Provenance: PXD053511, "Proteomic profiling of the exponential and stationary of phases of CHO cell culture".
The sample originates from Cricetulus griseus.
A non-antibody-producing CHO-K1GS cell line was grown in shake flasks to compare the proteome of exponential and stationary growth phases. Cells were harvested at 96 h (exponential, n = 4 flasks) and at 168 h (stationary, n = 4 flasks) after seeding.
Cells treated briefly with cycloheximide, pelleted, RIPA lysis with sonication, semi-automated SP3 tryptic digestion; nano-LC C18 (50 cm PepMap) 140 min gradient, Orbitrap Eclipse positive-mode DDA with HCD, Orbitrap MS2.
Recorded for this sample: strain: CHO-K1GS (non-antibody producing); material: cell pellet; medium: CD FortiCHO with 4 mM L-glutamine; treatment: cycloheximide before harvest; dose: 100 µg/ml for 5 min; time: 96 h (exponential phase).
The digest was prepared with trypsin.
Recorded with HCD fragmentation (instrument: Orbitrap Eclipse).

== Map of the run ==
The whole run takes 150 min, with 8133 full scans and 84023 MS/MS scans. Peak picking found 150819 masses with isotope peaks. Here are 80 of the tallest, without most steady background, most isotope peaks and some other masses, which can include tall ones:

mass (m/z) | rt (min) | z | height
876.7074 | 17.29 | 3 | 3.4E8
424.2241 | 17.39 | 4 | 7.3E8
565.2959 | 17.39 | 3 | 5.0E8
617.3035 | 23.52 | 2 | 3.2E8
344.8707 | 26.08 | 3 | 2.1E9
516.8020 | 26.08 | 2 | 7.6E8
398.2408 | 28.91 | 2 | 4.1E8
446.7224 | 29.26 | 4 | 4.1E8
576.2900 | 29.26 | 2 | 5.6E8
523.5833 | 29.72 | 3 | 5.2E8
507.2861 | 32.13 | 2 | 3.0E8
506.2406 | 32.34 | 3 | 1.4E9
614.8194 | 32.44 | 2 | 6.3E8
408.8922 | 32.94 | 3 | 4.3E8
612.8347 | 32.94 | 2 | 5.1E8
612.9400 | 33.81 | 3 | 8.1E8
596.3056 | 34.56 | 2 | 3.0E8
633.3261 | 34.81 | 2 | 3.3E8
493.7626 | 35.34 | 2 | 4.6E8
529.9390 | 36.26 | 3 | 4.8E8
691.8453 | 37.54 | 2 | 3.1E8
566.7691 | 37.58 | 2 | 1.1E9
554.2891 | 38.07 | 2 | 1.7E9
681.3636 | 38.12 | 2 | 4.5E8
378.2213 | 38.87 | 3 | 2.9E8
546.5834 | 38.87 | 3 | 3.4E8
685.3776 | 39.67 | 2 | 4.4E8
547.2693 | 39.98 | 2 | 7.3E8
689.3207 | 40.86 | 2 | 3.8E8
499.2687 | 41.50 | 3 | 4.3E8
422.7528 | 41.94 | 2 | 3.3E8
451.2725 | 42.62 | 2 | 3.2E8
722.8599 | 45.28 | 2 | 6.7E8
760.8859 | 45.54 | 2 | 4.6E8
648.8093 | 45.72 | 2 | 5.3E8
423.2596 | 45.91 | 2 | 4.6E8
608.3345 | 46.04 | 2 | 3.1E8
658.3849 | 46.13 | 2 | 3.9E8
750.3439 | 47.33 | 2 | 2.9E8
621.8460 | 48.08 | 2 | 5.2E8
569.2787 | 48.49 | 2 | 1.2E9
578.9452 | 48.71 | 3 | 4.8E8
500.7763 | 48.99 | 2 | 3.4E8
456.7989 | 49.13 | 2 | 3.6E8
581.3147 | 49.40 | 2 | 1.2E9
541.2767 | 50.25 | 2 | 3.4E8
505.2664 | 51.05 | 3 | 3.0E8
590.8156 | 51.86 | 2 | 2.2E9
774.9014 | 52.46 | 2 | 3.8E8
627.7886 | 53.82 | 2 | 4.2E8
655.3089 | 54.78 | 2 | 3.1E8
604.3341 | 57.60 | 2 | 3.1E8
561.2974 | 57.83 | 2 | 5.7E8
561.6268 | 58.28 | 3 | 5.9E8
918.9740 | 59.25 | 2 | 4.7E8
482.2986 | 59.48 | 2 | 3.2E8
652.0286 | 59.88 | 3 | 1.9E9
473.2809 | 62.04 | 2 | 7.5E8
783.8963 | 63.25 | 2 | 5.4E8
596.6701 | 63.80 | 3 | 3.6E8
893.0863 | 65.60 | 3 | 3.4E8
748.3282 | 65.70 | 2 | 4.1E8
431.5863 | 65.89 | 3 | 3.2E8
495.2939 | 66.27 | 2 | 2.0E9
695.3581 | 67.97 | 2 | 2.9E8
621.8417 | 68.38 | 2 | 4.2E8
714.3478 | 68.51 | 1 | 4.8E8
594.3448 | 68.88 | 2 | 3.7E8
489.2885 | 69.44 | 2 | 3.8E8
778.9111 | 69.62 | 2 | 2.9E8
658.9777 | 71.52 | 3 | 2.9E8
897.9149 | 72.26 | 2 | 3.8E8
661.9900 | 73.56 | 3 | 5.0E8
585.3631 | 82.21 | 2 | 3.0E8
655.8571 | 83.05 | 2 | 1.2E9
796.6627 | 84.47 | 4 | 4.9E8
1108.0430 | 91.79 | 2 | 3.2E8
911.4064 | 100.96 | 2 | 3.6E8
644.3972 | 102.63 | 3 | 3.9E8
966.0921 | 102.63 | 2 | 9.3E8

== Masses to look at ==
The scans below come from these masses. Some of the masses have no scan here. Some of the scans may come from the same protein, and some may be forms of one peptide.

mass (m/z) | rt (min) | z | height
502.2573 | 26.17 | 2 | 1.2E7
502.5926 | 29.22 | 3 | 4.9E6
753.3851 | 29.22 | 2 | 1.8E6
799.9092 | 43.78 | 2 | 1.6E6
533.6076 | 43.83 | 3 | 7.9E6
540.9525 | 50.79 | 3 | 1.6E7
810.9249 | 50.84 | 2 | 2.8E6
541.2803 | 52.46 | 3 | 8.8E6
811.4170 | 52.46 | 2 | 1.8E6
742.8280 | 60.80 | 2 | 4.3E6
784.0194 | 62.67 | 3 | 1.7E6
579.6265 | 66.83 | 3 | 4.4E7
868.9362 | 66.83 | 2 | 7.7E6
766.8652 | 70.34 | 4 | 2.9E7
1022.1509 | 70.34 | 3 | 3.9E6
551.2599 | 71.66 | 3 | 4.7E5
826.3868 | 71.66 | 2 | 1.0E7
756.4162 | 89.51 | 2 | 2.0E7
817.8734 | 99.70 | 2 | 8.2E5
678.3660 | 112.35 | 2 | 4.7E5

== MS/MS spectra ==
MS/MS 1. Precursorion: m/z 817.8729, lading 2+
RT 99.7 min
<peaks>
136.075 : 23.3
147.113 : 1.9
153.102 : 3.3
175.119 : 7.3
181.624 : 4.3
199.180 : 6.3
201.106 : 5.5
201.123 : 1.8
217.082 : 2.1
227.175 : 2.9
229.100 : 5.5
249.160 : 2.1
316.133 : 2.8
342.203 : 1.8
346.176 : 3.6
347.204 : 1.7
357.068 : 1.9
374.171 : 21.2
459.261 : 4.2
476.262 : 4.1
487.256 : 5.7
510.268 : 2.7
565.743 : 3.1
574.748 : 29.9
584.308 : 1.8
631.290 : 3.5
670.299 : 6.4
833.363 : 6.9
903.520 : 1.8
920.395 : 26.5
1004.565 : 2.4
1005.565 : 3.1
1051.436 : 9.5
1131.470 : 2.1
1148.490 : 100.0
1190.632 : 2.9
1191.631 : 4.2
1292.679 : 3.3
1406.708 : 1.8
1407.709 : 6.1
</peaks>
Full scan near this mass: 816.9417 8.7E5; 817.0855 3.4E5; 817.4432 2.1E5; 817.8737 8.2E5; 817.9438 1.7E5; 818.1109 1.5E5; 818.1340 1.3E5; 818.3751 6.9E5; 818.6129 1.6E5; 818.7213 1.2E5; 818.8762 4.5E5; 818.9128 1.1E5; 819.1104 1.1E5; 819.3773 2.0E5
Assignments: y1 +R (175.119) | y3 +AT (347.204) | y4 +Y (510.268) | y5 +C(+57.02) (670.299) | y6 +Y (833.363) | y7 +S (920.395) | y8 +M (1051.436) | y9 +P (1148.490) | y9^2 (574.748) | y10^2 +L (631.290) | b3 +(-17.03)-QVY (374.171) | b4 +L (487.256) | b5 +P (584.308) | y9-17 (1131.470) | y9-18^2 (565.743) | a3 (346.176) | a4 (459.261) | internal PM-28 (201.106) | internal PM (229.100) | internal PMS (316.133) | imm Y (136.075)
Call: (-17.03)-QVYLPMSYC(+57.02)YATR
Match confidence: secure
Protein: Terpene cyclase/mutase family member (Lss, G3H8Y0)

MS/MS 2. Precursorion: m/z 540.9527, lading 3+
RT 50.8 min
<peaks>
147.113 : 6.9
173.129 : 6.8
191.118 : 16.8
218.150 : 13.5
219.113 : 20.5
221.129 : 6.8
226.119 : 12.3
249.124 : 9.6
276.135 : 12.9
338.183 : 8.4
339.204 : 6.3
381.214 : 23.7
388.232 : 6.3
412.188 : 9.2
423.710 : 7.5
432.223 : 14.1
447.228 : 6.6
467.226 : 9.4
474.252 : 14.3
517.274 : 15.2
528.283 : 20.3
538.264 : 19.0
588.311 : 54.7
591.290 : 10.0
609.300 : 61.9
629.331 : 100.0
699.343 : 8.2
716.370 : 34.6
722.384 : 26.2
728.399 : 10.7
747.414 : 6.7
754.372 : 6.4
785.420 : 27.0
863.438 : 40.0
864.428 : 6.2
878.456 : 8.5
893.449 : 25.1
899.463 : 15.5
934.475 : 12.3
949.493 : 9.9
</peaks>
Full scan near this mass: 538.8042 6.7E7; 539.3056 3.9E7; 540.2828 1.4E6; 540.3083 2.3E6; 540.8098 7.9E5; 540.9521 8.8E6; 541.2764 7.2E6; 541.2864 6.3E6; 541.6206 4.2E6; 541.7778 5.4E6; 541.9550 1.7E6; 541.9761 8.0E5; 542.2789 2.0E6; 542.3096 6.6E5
Assignments: y1 +K (147.113) | y2 +A (218.150) | y3 +Y (381.214) | y4 +F (528.283) | y5 +T (629.331) | y6 +V (728.399) | y7 +G (785.420) | y8 +N (899.463) | b3 +TVH (338.183) | b4 +E (467.226) | b5 +A (538.264) | b6 +A (609.300) | b7 +L (722.384) | b9 +NG (893.449) | b9^2 (447.228) | b6-18 (591.290) | a2 (173.129) | internal TF-28 (221.129) | internal TF (249.124) | internal TFY (412.188)
Call: TVHEAALNGVTFYAK
Match confidence: secure
Protein: Terpene cyclase/mutase family member (Lss, G3H8Y0)
Likely interfering peptide: FAFQAEVNR, charge 2, m/z 541.28; its peaks: b2 (219.113) | y3 (388.232) | y4 (517.274) | y5 (588.311) | y6 (716.370) | y7 (863.438) | y8 (934.475)

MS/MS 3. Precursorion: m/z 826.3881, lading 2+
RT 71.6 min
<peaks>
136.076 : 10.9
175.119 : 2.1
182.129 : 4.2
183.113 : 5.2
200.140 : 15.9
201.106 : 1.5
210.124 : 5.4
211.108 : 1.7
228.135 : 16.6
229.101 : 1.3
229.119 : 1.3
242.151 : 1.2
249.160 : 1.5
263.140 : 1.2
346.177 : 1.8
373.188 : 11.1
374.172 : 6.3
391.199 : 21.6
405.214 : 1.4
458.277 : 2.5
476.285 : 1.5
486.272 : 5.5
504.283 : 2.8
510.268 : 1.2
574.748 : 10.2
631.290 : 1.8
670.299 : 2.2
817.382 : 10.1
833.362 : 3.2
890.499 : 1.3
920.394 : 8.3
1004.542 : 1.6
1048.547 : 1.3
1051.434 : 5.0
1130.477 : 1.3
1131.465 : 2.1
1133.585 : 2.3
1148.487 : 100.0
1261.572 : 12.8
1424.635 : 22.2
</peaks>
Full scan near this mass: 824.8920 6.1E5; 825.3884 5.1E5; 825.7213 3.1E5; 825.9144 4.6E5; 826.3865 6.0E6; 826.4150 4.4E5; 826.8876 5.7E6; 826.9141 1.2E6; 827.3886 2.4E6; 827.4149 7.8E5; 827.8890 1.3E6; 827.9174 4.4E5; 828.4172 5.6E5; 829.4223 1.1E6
Compared with scan 1, this peptide measures about 17.03 Da heavier. Shared peaks include that scan's y4, y5, y6, y7, y8, y9, y9^2 and y10^2. Shifted by that mass: scan 1's b3 to 391.199, b4 to 504.283.
Assignments: y1 +R (175.119) | y4 +YAT (510.268) | y5 +C(+57.02) (670.299) | y6 +Y (833.362) | y7 +S (920.394) | y8 +M (1051.434) | y9 +P (1148.487) | y9^2 (574.748) | y10 +L (1261.572) | y10^2 (631.290) | y11 +Y (1424.635) | b2 +QV (228.135) | b3 +Y (391.199) | b4 +L (504.283) | y9-18 (1130.477) | y9-17 (1131.465) | b2-18 (210.124) | b2-17 (211.108) | b3-18 (373.188) | b3-17 (374.172) | b4-18 (486.272) | a2 (200.140) | a4 (476.285) | precursor-18^2 (817.382) | internal PM-28 (201.106) | internal PM (229.101) | internal VY (263.140) | imm Y (136.076)
Call: QVYLPMSYC(+57.02)YATR
Match confidence: secure
Protein: Terpene cyclase/mutase family member (Lss, G3H8Y0)

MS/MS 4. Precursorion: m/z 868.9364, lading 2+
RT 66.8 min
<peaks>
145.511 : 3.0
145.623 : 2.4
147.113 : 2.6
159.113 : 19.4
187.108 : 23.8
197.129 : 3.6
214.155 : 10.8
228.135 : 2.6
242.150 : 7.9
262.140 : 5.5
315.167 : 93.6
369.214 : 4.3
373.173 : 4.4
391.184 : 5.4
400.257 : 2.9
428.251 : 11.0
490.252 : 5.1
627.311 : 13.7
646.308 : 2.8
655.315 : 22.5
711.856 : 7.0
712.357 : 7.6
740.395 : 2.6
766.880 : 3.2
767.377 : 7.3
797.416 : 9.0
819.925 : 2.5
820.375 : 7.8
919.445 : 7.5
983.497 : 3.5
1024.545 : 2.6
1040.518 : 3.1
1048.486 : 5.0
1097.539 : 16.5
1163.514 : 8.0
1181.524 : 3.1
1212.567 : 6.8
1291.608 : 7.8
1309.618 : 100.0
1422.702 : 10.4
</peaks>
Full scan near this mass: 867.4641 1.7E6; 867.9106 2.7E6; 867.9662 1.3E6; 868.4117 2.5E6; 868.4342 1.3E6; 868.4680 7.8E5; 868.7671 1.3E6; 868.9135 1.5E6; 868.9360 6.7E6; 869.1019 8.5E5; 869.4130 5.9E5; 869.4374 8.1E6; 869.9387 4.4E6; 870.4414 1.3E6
Assignments: y1 +K (147.113) | y2 +D (262.140) | y3 +E (391.184) | y4 +V (490.252) | y5 +H (627.311) | y6 +L (740.395) | y7 +G (797.416) | y8 +W (983.497) | y9 +G (1040.518) | y10 +G (1097.539) | y11 +D (1212.567) | y12 +P (1309.618) | y12^2 (655.315) | y13 +L (1422.702) | y13^2 (711.856) | b2 +SV (187.108) | b3 +Q (315.167) | b4 +L (428.251) | y3-18 (373.173) | y12-18 (1291.608) | y12-18^2 (646.308) | y14-18^2 (766.880) | y14-17^2 (767.377) | a2 (159.113) | a4 (400.257) | internal QL-28 (214.155) | internal VQ (228.135) | internal QL (242.150) | y13^2 M+1 (712.357)
Call: SVQLPDGGWGLHVEDK
Match confidence: secure
Protein: Terpene cyclase/mutase family member (Lss, G3H8Y0)

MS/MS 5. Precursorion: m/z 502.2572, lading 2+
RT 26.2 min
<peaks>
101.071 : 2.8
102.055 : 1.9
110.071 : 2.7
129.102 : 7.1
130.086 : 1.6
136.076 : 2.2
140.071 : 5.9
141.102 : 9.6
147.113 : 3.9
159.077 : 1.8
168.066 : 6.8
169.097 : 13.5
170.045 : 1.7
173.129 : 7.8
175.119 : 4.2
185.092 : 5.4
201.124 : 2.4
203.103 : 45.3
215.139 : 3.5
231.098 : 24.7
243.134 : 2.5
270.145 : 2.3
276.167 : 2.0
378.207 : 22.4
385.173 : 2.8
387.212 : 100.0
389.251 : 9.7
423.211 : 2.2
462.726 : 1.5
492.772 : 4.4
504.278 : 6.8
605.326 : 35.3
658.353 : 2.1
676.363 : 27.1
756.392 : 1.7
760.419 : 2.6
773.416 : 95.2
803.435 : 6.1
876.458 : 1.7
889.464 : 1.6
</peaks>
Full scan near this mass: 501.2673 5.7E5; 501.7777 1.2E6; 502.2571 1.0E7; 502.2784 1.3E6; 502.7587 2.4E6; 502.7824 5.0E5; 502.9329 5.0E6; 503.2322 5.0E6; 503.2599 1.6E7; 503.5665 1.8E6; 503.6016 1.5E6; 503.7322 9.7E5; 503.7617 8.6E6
Assignments: y1 +R (175.119) | y2 +T (276.167) | y3 +L (389.251) | y4 +D (504.278) | y5 +T (605.326) | y6 +A (676.363) | y7 +P (773.416) | y7^2 (387.212) | b2 +TE (231.098) | y6-18 (658.353) | y7-17 (756.392) | y7-18^2 (378.207) | a2 (203.103) | internal PA-28 (141.102) | internal PA (169.097) | internal LT (215.139) | internal PAT (270.145) | internal PATD (385.173) | imm E (102.055)
Call: TEPATDLTR
Match confidence: secure
Protein: Terpene cyclase/mutase family member (Lss, G3H8Y0)

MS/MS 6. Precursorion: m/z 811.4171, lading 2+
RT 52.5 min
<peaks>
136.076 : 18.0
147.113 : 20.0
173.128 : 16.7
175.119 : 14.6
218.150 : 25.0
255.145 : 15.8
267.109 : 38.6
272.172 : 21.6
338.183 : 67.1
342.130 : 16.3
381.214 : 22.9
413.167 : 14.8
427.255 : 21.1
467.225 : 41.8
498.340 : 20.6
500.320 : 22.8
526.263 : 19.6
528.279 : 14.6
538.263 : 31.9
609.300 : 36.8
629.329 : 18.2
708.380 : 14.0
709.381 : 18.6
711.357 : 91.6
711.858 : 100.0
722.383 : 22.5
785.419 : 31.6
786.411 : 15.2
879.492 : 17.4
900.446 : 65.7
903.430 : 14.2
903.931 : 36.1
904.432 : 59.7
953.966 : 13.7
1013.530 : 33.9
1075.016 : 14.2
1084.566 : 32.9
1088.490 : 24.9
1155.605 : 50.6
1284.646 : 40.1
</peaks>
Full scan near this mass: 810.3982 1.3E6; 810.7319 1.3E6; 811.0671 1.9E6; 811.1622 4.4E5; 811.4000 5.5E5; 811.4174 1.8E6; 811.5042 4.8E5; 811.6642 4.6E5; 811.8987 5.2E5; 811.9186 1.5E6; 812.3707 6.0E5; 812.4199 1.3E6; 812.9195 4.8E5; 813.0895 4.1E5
Against scan 2, the neutral mass is about 0.98 Da heavier. The peaks in common include scan 2's b6, b7, y1, y2, y3, y4, y5 and y7. Moved by the same mass: that scan's y8 to 900.446.
Assignments: y1 +K (147.113) | y2 +A (218.150) | y3 +Y (381.214) | y4 +F (528.279) | y5 +T (629.329) | y7 +GV (785.419) | y8 +N(+0.98) (900.446) | y9 +L (1013.530) | y10 +A (1084.566) | y11 +A (1155.605) | y12 +E (1284.646) | y13^2 +H (711.357) | b3 +TVH (338.183) | b4 +E (467.225) | b5 +A (538.263) | b6 +A (609.300) | b7 +L (722.383) | a2 (173.128) | internal HE (267.109) | imm Y (136.076) | y13^2 M+1 (711.858)
Call: TVHEAALN(+0.98)GVTFYAK
Match confidence: probable
Protein: Terpene cyclase/mutase family member (Lss, G3H8Y0)

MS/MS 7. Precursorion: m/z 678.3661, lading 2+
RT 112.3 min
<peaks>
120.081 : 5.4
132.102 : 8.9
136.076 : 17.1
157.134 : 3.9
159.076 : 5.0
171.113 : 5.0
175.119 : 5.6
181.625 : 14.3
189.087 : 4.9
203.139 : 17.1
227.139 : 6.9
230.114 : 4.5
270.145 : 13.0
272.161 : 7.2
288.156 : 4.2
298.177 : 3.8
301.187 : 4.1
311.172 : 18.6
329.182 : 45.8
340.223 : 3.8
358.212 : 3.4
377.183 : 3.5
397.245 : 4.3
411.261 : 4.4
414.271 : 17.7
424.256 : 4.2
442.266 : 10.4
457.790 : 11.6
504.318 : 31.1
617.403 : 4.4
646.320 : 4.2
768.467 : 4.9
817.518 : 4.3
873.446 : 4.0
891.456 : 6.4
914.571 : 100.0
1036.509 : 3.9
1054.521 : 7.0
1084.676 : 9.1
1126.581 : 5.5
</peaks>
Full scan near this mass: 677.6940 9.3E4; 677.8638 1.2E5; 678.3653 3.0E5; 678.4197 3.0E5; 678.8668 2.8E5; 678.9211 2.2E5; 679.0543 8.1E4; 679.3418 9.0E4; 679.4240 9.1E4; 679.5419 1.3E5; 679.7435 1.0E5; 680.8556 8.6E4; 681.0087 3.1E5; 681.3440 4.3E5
Assignments: y1 +L (132.102) | y2 +A (203.139) | b2 +ST (189.087) | b3 +V (288.156) | b9 (891.456) | b10 +Y (1054.521) | b3-18 (270.145) | b7-18 (646.320) | b9-18 (873.446) | b10-18 (1036.509) | internal GTA (230.114) | internal NYV (377.183) | imm F (120.081) | imm Y (136.076)
Call: STVFGTALNYVAL
Match confidence: secure
Protein: Terpene cyclase/mutase family member (Lss, G3H8Y0)

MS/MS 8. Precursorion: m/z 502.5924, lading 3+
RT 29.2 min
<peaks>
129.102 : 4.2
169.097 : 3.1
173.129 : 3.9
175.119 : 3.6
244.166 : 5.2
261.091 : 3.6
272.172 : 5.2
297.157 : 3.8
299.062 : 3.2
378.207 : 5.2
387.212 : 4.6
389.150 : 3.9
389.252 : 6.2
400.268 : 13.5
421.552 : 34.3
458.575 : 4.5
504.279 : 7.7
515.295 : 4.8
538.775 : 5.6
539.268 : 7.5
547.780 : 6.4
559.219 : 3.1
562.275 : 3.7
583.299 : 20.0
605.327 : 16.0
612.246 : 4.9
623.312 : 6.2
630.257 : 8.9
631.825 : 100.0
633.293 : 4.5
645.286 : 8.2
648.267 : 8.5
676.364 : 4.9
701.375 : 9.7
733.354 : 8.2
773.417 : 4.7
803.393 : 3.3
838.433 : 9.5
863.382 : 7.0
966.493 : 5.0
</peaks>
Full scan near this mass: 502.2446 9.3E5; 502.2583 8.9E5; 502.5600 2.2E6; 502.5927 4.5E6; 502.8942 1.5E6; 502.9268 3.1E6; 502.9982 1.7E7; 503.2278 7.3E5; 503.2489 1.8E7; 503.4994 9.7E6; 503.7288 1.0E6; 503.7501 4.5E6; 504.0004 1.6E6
Relative to scan 5, this peptide measures about 502.26 Da heavier. Recurring here: that scan's y1, y3, y4, y5, y6, y7 and y7^2. Moved by the same mass: that scan's b2 to 733.354 (b7 here).
Assignments: y1 +R (175.119) | y3 +LT (389.252) | y4 +D (504.279) | y5 +T (605.327) | y6 +A (676.364) | y7 +P (773.417) | y7^2 (387.212) | b7 (733.354) | y7-18^2 (378.207)
Call: GGPYKTEPATDLTR
Match confidence: probable
Protein: Terpene cyclase/mutase family member (Lss, G3H8Y0)
Likely interfering peptide: MEQSTAVPAQQHWDKPR, charge 4, m/z 503.00; its peaks: b2 (261.091) | y2 (272.172) | b3 (389.150) | y3 (400.268) | y4 (515.295) | b6 (648.267) | y5 (701.375) | y6 (838.433) | y7 (966.493)

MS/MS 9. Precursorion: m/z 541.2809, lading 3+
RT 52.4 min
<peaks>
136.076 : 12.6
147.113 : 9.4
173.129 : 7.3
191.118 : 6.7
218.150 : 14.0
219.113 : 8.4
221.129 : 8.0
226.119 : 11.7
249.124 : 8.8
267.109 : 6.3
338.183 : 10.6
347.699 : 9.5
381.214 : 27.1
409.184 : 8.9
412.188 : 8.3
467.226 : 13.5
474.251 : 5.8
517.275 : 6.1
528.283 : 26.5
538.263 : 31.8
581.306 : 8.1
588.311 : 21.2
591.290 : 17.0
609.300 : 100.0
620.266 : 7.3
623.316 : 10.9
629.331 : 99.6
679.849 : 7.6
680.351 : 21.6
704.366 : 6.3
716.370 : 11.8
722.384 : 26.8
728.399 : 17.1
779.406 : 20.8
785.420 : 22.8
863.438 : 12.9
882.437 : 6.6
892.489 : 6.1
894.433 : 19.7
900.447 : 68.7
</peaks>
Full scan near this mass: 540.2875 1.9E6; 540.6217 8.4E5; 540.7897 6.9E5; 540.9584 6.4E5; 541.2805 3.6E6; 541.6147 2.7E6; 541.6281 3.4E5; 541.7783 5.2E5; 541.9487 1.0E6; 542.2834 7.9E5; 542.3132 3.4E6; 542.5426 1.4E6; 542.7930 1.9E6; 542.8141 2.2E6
The same neutral mass as scan 6, in a different charge state and at about the same time. Shared peaks include scan 6's b7, y1, y2, y3, y4, y5, y7 and y8.
Assignments: y1 +K (147.113) | y2 +A (218.150) | y3 +Y (381.214) | y4 +F (528.283) | y5 +T (629.331) | y6 +V (728.399) | y7 +G (785.420) | y8 +N(+0.98) (900.447) | b3 +TVH (338.183) | b4 +E (467.226) | b5 +A (538.263) | b6 +A (609.300) | b7 +L (722.384) | b9 +N(+0.98)G (894.433) | y8-18 (882.437) | b6-18 (591.290) | a2 (173.129) | a6 (581.306) | internal TF-28 (221.129) | internal TF (249.124) | internal HE (267.109) | internal HEAA (409.184) | internal TFY (412.188) | imm Y (136.076)
Call: TVHEAALN(+0.98)GVTFYAK
Match confidence: secure
Protein: Terpene cyclase/mutase family member (Lss, G3H8Y0)

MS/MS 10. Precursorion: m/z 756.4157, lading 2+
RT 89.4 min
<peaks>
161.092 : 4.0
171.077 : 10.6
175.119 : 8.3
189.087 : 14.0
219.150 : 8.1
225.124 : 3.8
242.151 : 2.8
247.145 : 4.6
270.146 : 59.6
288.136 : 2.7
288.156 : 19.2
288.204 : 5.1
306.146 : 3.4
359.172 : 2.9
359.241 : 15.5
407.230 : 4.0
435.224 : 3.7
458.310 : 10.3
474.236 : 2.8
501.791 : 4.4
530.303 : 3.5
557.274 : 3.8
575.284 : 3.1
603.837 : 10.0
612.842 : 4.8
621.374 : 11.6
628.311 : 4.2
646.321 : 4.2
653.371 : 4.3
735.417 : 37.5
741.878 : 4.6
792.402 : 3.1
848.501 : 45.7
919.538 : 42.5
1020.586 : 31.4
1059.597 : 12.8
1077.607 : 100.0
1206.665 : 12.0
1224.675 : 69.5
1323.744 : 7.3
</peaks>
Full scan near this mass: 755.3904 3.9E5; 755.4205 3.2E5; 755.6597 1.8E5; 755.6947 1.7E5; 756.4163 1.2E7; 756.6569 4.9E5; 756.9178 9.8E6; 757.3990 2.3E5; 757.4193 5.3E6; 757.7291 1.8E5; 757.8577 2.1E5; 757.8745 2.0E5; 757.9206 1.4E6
Relative to scan 7, the neutral mass is about 156.10 Da heavier. Shared peaks include scan 7's b2 and b3. Shifted by that mass: that scan's y1 to 288.204 (y2 here), y2 to 359.241 (y3 here).
Assignments: y1 +R (175.119) | y2 +L (288.204) | y3 +A (359.241) | y4 +V (458.310) | y5 +Y (621.374) | y6 +N (735.417) | y7 +L (848.501) | y8 +A (919.538) | y9 +T (1020.586) | y10 +G (1077.607) | y11 +F (1224.675) | y11^2 (612.842) | y12 +V (1323.744) | b2 +ST (189.087) | b3 +V (288.156) | b4 +F (435.224) | y9-18^2 (501.791) | y10-18 (1059.597) | y10-18^2 (530.303) | y11-18 (1206.665) | y11-18^2 (603.837) | y12-18^2 (653.371) | b2-18 (171.077) | b3-18 (270.146) | b5-18 (474.236) | b6-18 (575.284) | b7-18 (646.321) | a2 (161.092) | a4 (407.230) | internal VF-28 (219.150) | internal VF (247.145) | internal FGT-18 (288.136) | internal FGT (306.146)
Call: STVFGTALNYVALR
Match confidence: secure
Protein: Terpene cyclase/mutase family member (Lss, G3H8Y0)

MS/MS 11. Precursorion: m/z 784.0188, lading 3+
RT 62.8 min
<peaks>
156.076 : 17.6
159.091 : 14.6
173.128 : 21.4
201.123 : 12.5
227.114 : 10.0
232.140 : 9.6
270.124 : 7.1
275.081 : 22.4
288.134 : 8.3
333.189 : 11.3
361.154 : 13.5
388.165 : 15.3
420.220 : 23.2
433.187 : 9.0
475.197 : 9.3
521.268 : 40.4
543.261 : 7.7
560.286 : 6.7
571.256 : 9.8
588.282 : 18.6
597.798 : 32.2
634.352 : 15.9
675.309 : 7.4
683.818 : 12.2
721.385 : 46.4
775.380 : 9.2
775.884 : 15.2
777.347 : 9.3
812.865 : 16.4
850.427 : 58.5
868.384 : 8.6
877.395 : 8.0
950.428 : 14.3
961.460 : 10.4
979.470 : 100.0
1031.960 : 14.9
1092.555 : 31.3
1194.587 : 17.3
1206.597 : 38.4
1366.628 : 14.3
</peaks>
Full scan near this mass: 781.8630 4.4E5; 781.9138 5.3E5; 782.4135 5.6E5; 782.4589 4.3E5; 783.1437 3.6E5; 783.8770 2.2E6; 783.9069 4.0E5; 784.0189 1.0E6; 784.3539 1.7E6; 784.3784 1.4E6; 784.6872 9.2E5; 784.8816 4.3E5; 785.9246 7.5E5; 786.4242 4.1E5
Assignments: y1 +H (156.076) | y2 +A (227.114) | y11 (1194.587) | y11^2 (597.798) | y14^2 +EDD (777.347) | y15^2 +A (812.865) | y17^2 +FQ (950.428) | y18^2 +Y (1031.960) | b2 +WT (288.134) | y16-17^2 (868.384) | b2-18 (270.124) | b3-18 (433.187) | imm W (159.091)
Call: WTYFQAEDDPGREQTGLEAH
Match confidence: probable
Protein: Terpene cyclase/mutase family member (Lss, G3H8Y0)

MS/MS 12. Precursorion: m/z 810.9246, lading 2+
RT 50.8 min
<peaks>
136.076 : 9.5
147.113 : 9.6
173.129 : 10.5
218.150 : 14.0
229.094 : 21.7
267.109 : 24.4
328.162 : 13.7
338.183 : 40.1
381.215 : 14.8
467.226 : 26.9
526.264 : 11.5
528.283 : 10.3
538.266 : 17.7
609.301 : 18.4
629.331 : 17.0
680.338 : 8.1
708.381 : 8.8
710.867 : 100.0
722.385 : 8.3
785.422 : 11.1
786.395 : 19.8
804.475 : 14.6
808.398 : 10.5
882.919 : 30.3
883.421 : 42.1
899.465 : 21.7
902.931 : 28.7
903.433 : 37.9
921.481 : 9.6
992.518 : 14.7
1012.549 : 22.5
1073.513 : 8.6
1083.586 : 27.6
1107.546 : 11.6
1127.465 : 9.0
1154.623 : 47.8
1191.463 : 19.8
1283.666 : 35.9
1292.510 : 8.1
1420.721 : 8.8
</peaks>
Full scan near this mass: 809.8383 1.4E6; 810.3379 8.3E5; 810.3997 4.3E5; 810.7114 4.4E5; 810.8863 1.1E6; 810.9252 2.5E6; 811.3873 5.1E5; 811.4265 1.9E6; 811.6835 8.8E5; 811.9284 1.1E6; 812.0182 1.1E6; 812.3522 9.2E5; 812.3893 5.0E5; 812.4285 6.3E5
Same neutral mass as scan 2, at another charge and at about the same time. Shared peaks include scan 2's b7, y1, y2, y3, y4, y5, y7 and y8.
Assignments: y1 +K (147.113) | y2 +A (218.150) | y3 +Y (381.215) | y4 +F (528.283) | y5 +T (629.331) | y7 +GV (785.422) | y8 +N (899.465) | y9 +L (1012.549) | y10 +A (1083.586) | y11 +A (1154.623) | y12 +E (1283.666) | y13 +H (1420.721) | y13^2 (710.867) | b3 +TVH (338.183) | b4 +E (467.226) | b5 +A (538.266) | b6 +A (609.301) | b7 +L (722.385) | b10 +NGV (992.518) | a2 (173.129) | internal HE (267.109) | imm Y (136.076)
Call: TVHEAALNGVTFYAK
Match confidence: secure
Protein: Terpene cyclase/mutase family member (Lss, G3H8Y0)

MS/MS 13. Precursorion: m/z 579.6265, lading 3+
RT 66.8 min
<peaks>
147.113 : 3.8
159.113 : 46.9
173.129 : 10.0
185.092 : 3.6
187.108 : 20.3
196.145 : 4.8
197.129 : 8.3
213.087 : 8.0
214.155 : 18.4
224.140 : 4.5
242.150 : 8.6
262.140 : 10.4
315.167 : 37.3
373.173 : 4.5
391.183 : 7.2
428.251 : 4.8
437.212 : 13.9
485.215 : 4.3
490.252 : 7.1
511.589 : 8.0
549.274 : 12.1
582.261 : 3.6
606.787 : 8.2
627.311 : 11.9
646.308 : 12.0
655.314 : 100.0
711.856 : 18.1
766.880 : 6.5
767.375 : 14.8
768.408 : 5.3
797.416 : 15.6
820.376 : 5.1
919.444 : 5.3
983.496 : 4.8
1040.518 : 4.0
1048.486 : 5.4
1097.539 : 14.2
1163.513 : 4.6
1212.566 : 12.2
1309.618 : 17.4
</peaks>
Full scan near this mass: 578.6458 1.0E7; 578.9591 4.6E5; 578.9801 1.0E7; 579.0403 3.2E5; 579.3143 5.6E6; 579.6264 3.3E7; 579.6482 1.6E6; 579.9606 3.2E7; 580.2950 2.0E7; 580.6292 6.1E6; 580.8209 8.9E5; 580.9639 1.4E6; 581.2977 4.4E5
Same neutral mass as scan 4, at another charge and at about the same time. Recurring here: that scan's y7, y8, y9, y10, y11, y12, y12^2 and y13^2.
Assignments: y1 +K (147.113) | y2 +D (262.140) | y3 +E (391.183) | y4 +V (490.252) | y5 +H (627.311) | y7 +GL (797.416) | y8 +W (983.496) | y9 +G (1040.518) | y10 +G (1097.539) | y10^2 (549.274) | y11 +D (1212.566) | y11^2 (606.787) | y12 +P (1309.618) | y12^2 (655.314) | y13^2 +L (711.856) | b2 +SV (187.108) | b3 +Q (315.167) | b4 +L (428.251) | y3-18 (373.173) | y12-18^2 (646.308) | y14-18^2 (766.880) | y14-17^2 (767.375) | a2 (159.113) | internal PD-28 (185.092) | internal PD (213.087) | internal QL-28 (214.155) | internal QL (242.150)
Call: SVQLPDGGWGLHVEDK
Match confidence: secure
Protein: Terpene cyclase/mutase family member (Lss, G3H8Y0)

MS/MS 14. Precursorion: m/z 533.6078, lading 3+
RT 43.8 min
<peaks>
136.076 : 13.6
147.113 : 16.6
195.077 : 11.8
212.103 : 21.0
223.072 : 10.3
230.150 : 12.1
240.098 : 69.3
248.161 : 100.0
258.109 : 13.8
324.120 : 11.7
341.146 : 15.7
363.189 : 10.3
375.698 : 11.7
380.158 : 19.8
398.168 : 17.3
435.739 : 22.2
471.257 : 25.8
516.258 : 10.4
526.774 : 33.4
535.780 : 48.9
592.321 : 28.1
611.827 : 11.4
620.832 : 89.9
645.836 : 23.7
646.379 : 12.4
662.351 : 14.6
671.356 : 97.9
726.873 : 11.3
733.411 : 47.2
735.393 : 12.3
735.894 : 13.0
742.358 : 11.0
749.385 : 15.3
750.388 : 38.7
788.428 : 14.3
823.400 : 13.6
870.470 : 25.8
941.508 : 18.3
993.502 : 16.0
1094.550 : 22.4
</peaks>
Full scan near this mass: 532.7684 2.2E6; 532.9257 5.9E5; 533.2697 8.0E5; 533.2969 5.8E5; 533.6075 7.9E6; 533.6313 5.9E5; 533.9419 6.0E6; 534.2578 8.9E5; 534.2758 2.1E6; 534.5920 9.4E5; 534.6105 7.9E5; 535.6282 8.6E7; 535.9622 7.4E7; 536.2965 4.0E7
Assignments: y1 +K (147.113) | y2 +T (248.161) | y3 +D (363.189) | y6 +LGL (646.379) | y7 +S (733.411) | y8 +H (870.470) | y8^2 (435.739) | y9 +A (941.508) | y9^2 (471.257) | y10^2 +E (535.780) | y11^2 +L (592.321) | y12^2 +G (620.832) | y13^2 +T (671.356) | b2 +EQ (258.109) | y2-18 (230.150) | y10-18^2 (526.774) | y12-18^2 (611.827) | y13-18^2 (662.351) | y14-17^2 (726.873) | b2-18 (240.098) | b3-18 (341.146) | b4-18 (398.168)
Call: EQTGLEAHSLGLDTK
Match confidence: secure
Protein: Terpene cyclase/mutase family member (Lss, G3H8Y0)

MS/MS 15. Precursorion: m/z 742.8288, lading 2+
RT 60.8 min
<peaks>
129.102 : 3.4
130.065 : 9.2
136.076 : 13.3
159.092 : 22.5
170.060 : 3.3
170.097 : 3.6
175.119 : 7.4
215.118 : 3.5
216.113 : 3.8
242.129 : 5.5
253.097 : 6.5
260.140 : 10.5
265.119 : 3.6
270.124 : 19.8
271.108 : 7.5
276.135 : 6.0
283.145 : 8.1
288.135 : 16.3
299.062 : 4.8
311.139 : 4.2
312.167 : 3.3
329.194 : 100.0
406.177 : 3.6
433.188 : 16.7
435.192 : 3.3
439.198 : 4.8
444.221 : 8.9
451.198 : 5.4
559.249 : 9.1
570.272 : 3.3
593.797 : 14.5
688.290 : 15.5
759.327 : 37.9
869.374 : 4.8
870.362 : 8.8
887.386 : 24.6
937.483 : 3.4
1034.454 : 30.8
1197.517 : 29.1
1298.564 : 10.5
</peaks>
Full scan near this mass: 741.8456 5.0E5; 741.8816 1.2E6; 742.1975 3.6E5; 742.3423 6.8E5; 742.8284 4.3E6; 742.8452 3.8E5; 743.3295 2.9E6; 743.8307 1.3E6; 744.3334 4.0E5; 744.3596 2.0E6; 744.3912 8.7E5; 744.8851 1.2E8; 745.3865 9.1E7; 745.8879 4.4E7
Assignments: y1 +R (175.119) | y3 +PG (329.194) | y4 +D (444.221) | y5 +D (559.249) | y6 +E (688.290) | y7 +A (759.327) | y8 +Q (887.386) | y9 +F (1034.454) | y10 +Y (1197.517) | y11 +T (1298.564) | b2 +WT (288.135) | b3 +Y (451.198) | y3-17 (312.167) | y8-18 (869.374) | y8-17 (870.362) | y8-18^2 (435.192) | b2-18 (270.124) | b3-18 (433.188) | a2 (260.140) | internal TY (265.119) | internal FQ (276.135) | internal YF-28 (283.145) | internal YF (311.139) | internal YFQ (439.198) | imm Y (136.076) | imm W (159.092)
Call: WTYFQAEDDPGR
Match confidence: secure
Protein: Terpene cyclase/mutase family member (Lss, G3H8Y0)

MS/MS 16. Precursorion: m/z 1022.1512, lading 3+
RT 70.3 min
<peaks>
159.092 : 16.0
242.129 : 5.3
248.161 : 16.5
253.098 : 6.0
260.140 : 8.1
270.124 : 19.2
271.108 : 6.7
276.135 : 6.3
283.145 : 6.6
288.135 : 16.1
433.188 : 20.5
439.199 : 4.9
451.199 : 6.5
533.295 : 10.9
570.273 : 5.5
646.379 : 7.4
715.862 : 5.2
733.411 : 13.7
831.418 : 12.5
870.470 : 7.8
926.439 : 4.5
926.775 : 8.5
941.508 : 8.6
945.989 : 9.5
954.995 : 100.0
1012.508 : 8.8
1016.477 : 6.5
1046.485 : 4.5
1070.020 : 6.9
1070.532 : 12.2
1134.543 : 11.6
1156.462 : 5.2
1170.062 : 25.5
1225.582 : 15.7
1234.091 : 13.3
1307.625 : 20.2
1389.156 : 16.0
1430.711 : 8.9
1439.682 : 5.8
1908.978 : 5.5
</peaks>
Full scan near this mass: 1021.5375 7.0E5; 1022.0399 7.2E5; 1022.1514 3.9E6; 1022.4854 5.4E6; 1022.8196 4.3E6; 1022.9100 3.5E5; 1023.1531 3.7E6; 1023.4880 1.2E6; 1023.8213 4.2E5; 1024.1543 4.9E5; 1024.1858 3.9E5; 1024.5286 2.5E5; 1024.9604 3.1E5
Against scan 11, the neutral mass is about 714.40 Da heavier. Shared peaks include scan 11's b2. Moved by the same mass, divided by the ion's charge: scan 11's y1 to 870.470 (y8 here), y2 to 941.508 (y9 here), y11 to 1908.978 (y18 here), y11^2 to 954.995 (y18^2 here), y14^2 to 1134.543 (y21^2 here).
Assignments: y2 +TK (248.161) | y5 +GLD (533.295) | y6 +L (646.379) | y7 +S (733.411) | y8 +H (870.470) | y9 +A (941.508) | y18 (1908.978) | y18^2 (954.995) | y19^2 +D (1012.508) | y20^2 +D (1070.020) | y21^2 +E (1134.543) | y22^2 +A (1170.062) | y23^2 +Q (1234.091) | y24^2 +F (1307.625) | y25^2 +Y (1389.156) | y25^3 (926.439) | y26^2 +T (1439.682) | b2 +WT (288.135) | b3 +Y (451.199) | b9 (1156.462) | y18-18^2 (945.989) | y23-17^2 (1225.582) | b2-18 (270.124) | b3-18 (433.188) | a2 (260.140) | precursor-17^3 (1016.477) | internal FQ (276.135) | internal YFQ (439.199) | imm W (159.092) | y25^3 M+1 (926.775)
Call: WTYFQAEDDPGREQTGLEAHSLGLDTK
Match confidence: secure
Protein: Terpene cyclase/mutase family member (Lss, G3H8Y0)

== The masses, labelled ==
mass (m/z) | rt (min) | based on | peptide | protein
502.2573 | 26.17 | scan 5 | TEPATDLTR | Lss
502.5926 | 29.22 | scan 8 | GGPYKTEPATDLTR | Lss
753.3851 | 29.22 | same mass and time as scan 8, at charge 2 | GGPYKTEPATDLTR | Lss
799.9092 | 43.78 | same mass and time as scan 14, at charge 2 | EQTGLEAHSLGLDTK | Lss
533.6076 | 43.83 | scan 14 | EQTGLEAHSLGLDTK | Lss
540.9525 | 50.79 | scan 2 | TVHEAALNGVTFYAK | Lss
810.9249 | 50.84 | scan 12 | TVHEAALNGVTFYAK | Lss
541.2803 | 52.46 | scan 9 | TVHEAALN(+0.98)GVTFYAK | Lss
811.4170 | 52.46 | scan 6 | TVHEAALN(+0.98)GVTFYAK | Lss
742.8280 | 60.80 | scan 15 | WTYFQAEDDPGR | Lss
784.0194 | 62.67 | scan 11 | WTYFQAEDDPGREQTGLEAH | Lss
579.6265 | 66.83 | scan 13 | SVQLPDGGWGLHVEDK | Lss
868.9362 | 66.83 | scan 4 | SVQLPDGGWGLHVEDK | Lss
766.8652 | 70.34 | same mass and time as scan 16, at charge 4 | WTYFQAEDDPGREQTGLEAHSLGLDTK | Lss
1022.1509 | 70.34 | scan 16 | WTYFQAEDDPGREQTGLEAHSLGLDTK | Lss
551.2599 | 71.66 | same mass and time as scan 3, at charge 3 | QVYLPMSYC(+57.02)YATR | Lss
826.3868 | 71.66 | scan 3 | QVYLPMSYC(+57.02)YATR | Lss
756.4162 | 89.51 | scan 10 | STVFGTALNYVALR | Lss
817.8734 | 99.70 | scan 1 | (-17.03)-QVYLPMSYC(+57.02)YATR | Lss
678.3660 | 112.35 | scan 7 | STVFGTALNYVAL | Lss

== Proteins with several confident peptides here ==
- Scans 1, 2, 3, 4, 5, 6, 7, 8, 9, 10, 11, 12, 13, 14, 15 and 16: 11 peptides of Terpene cyclase/mutase family member (Lss, G3H8Y0). These scans cover residues 12-25, 37-63, 74-88, 135-164 and 237-249 of its 734 residues.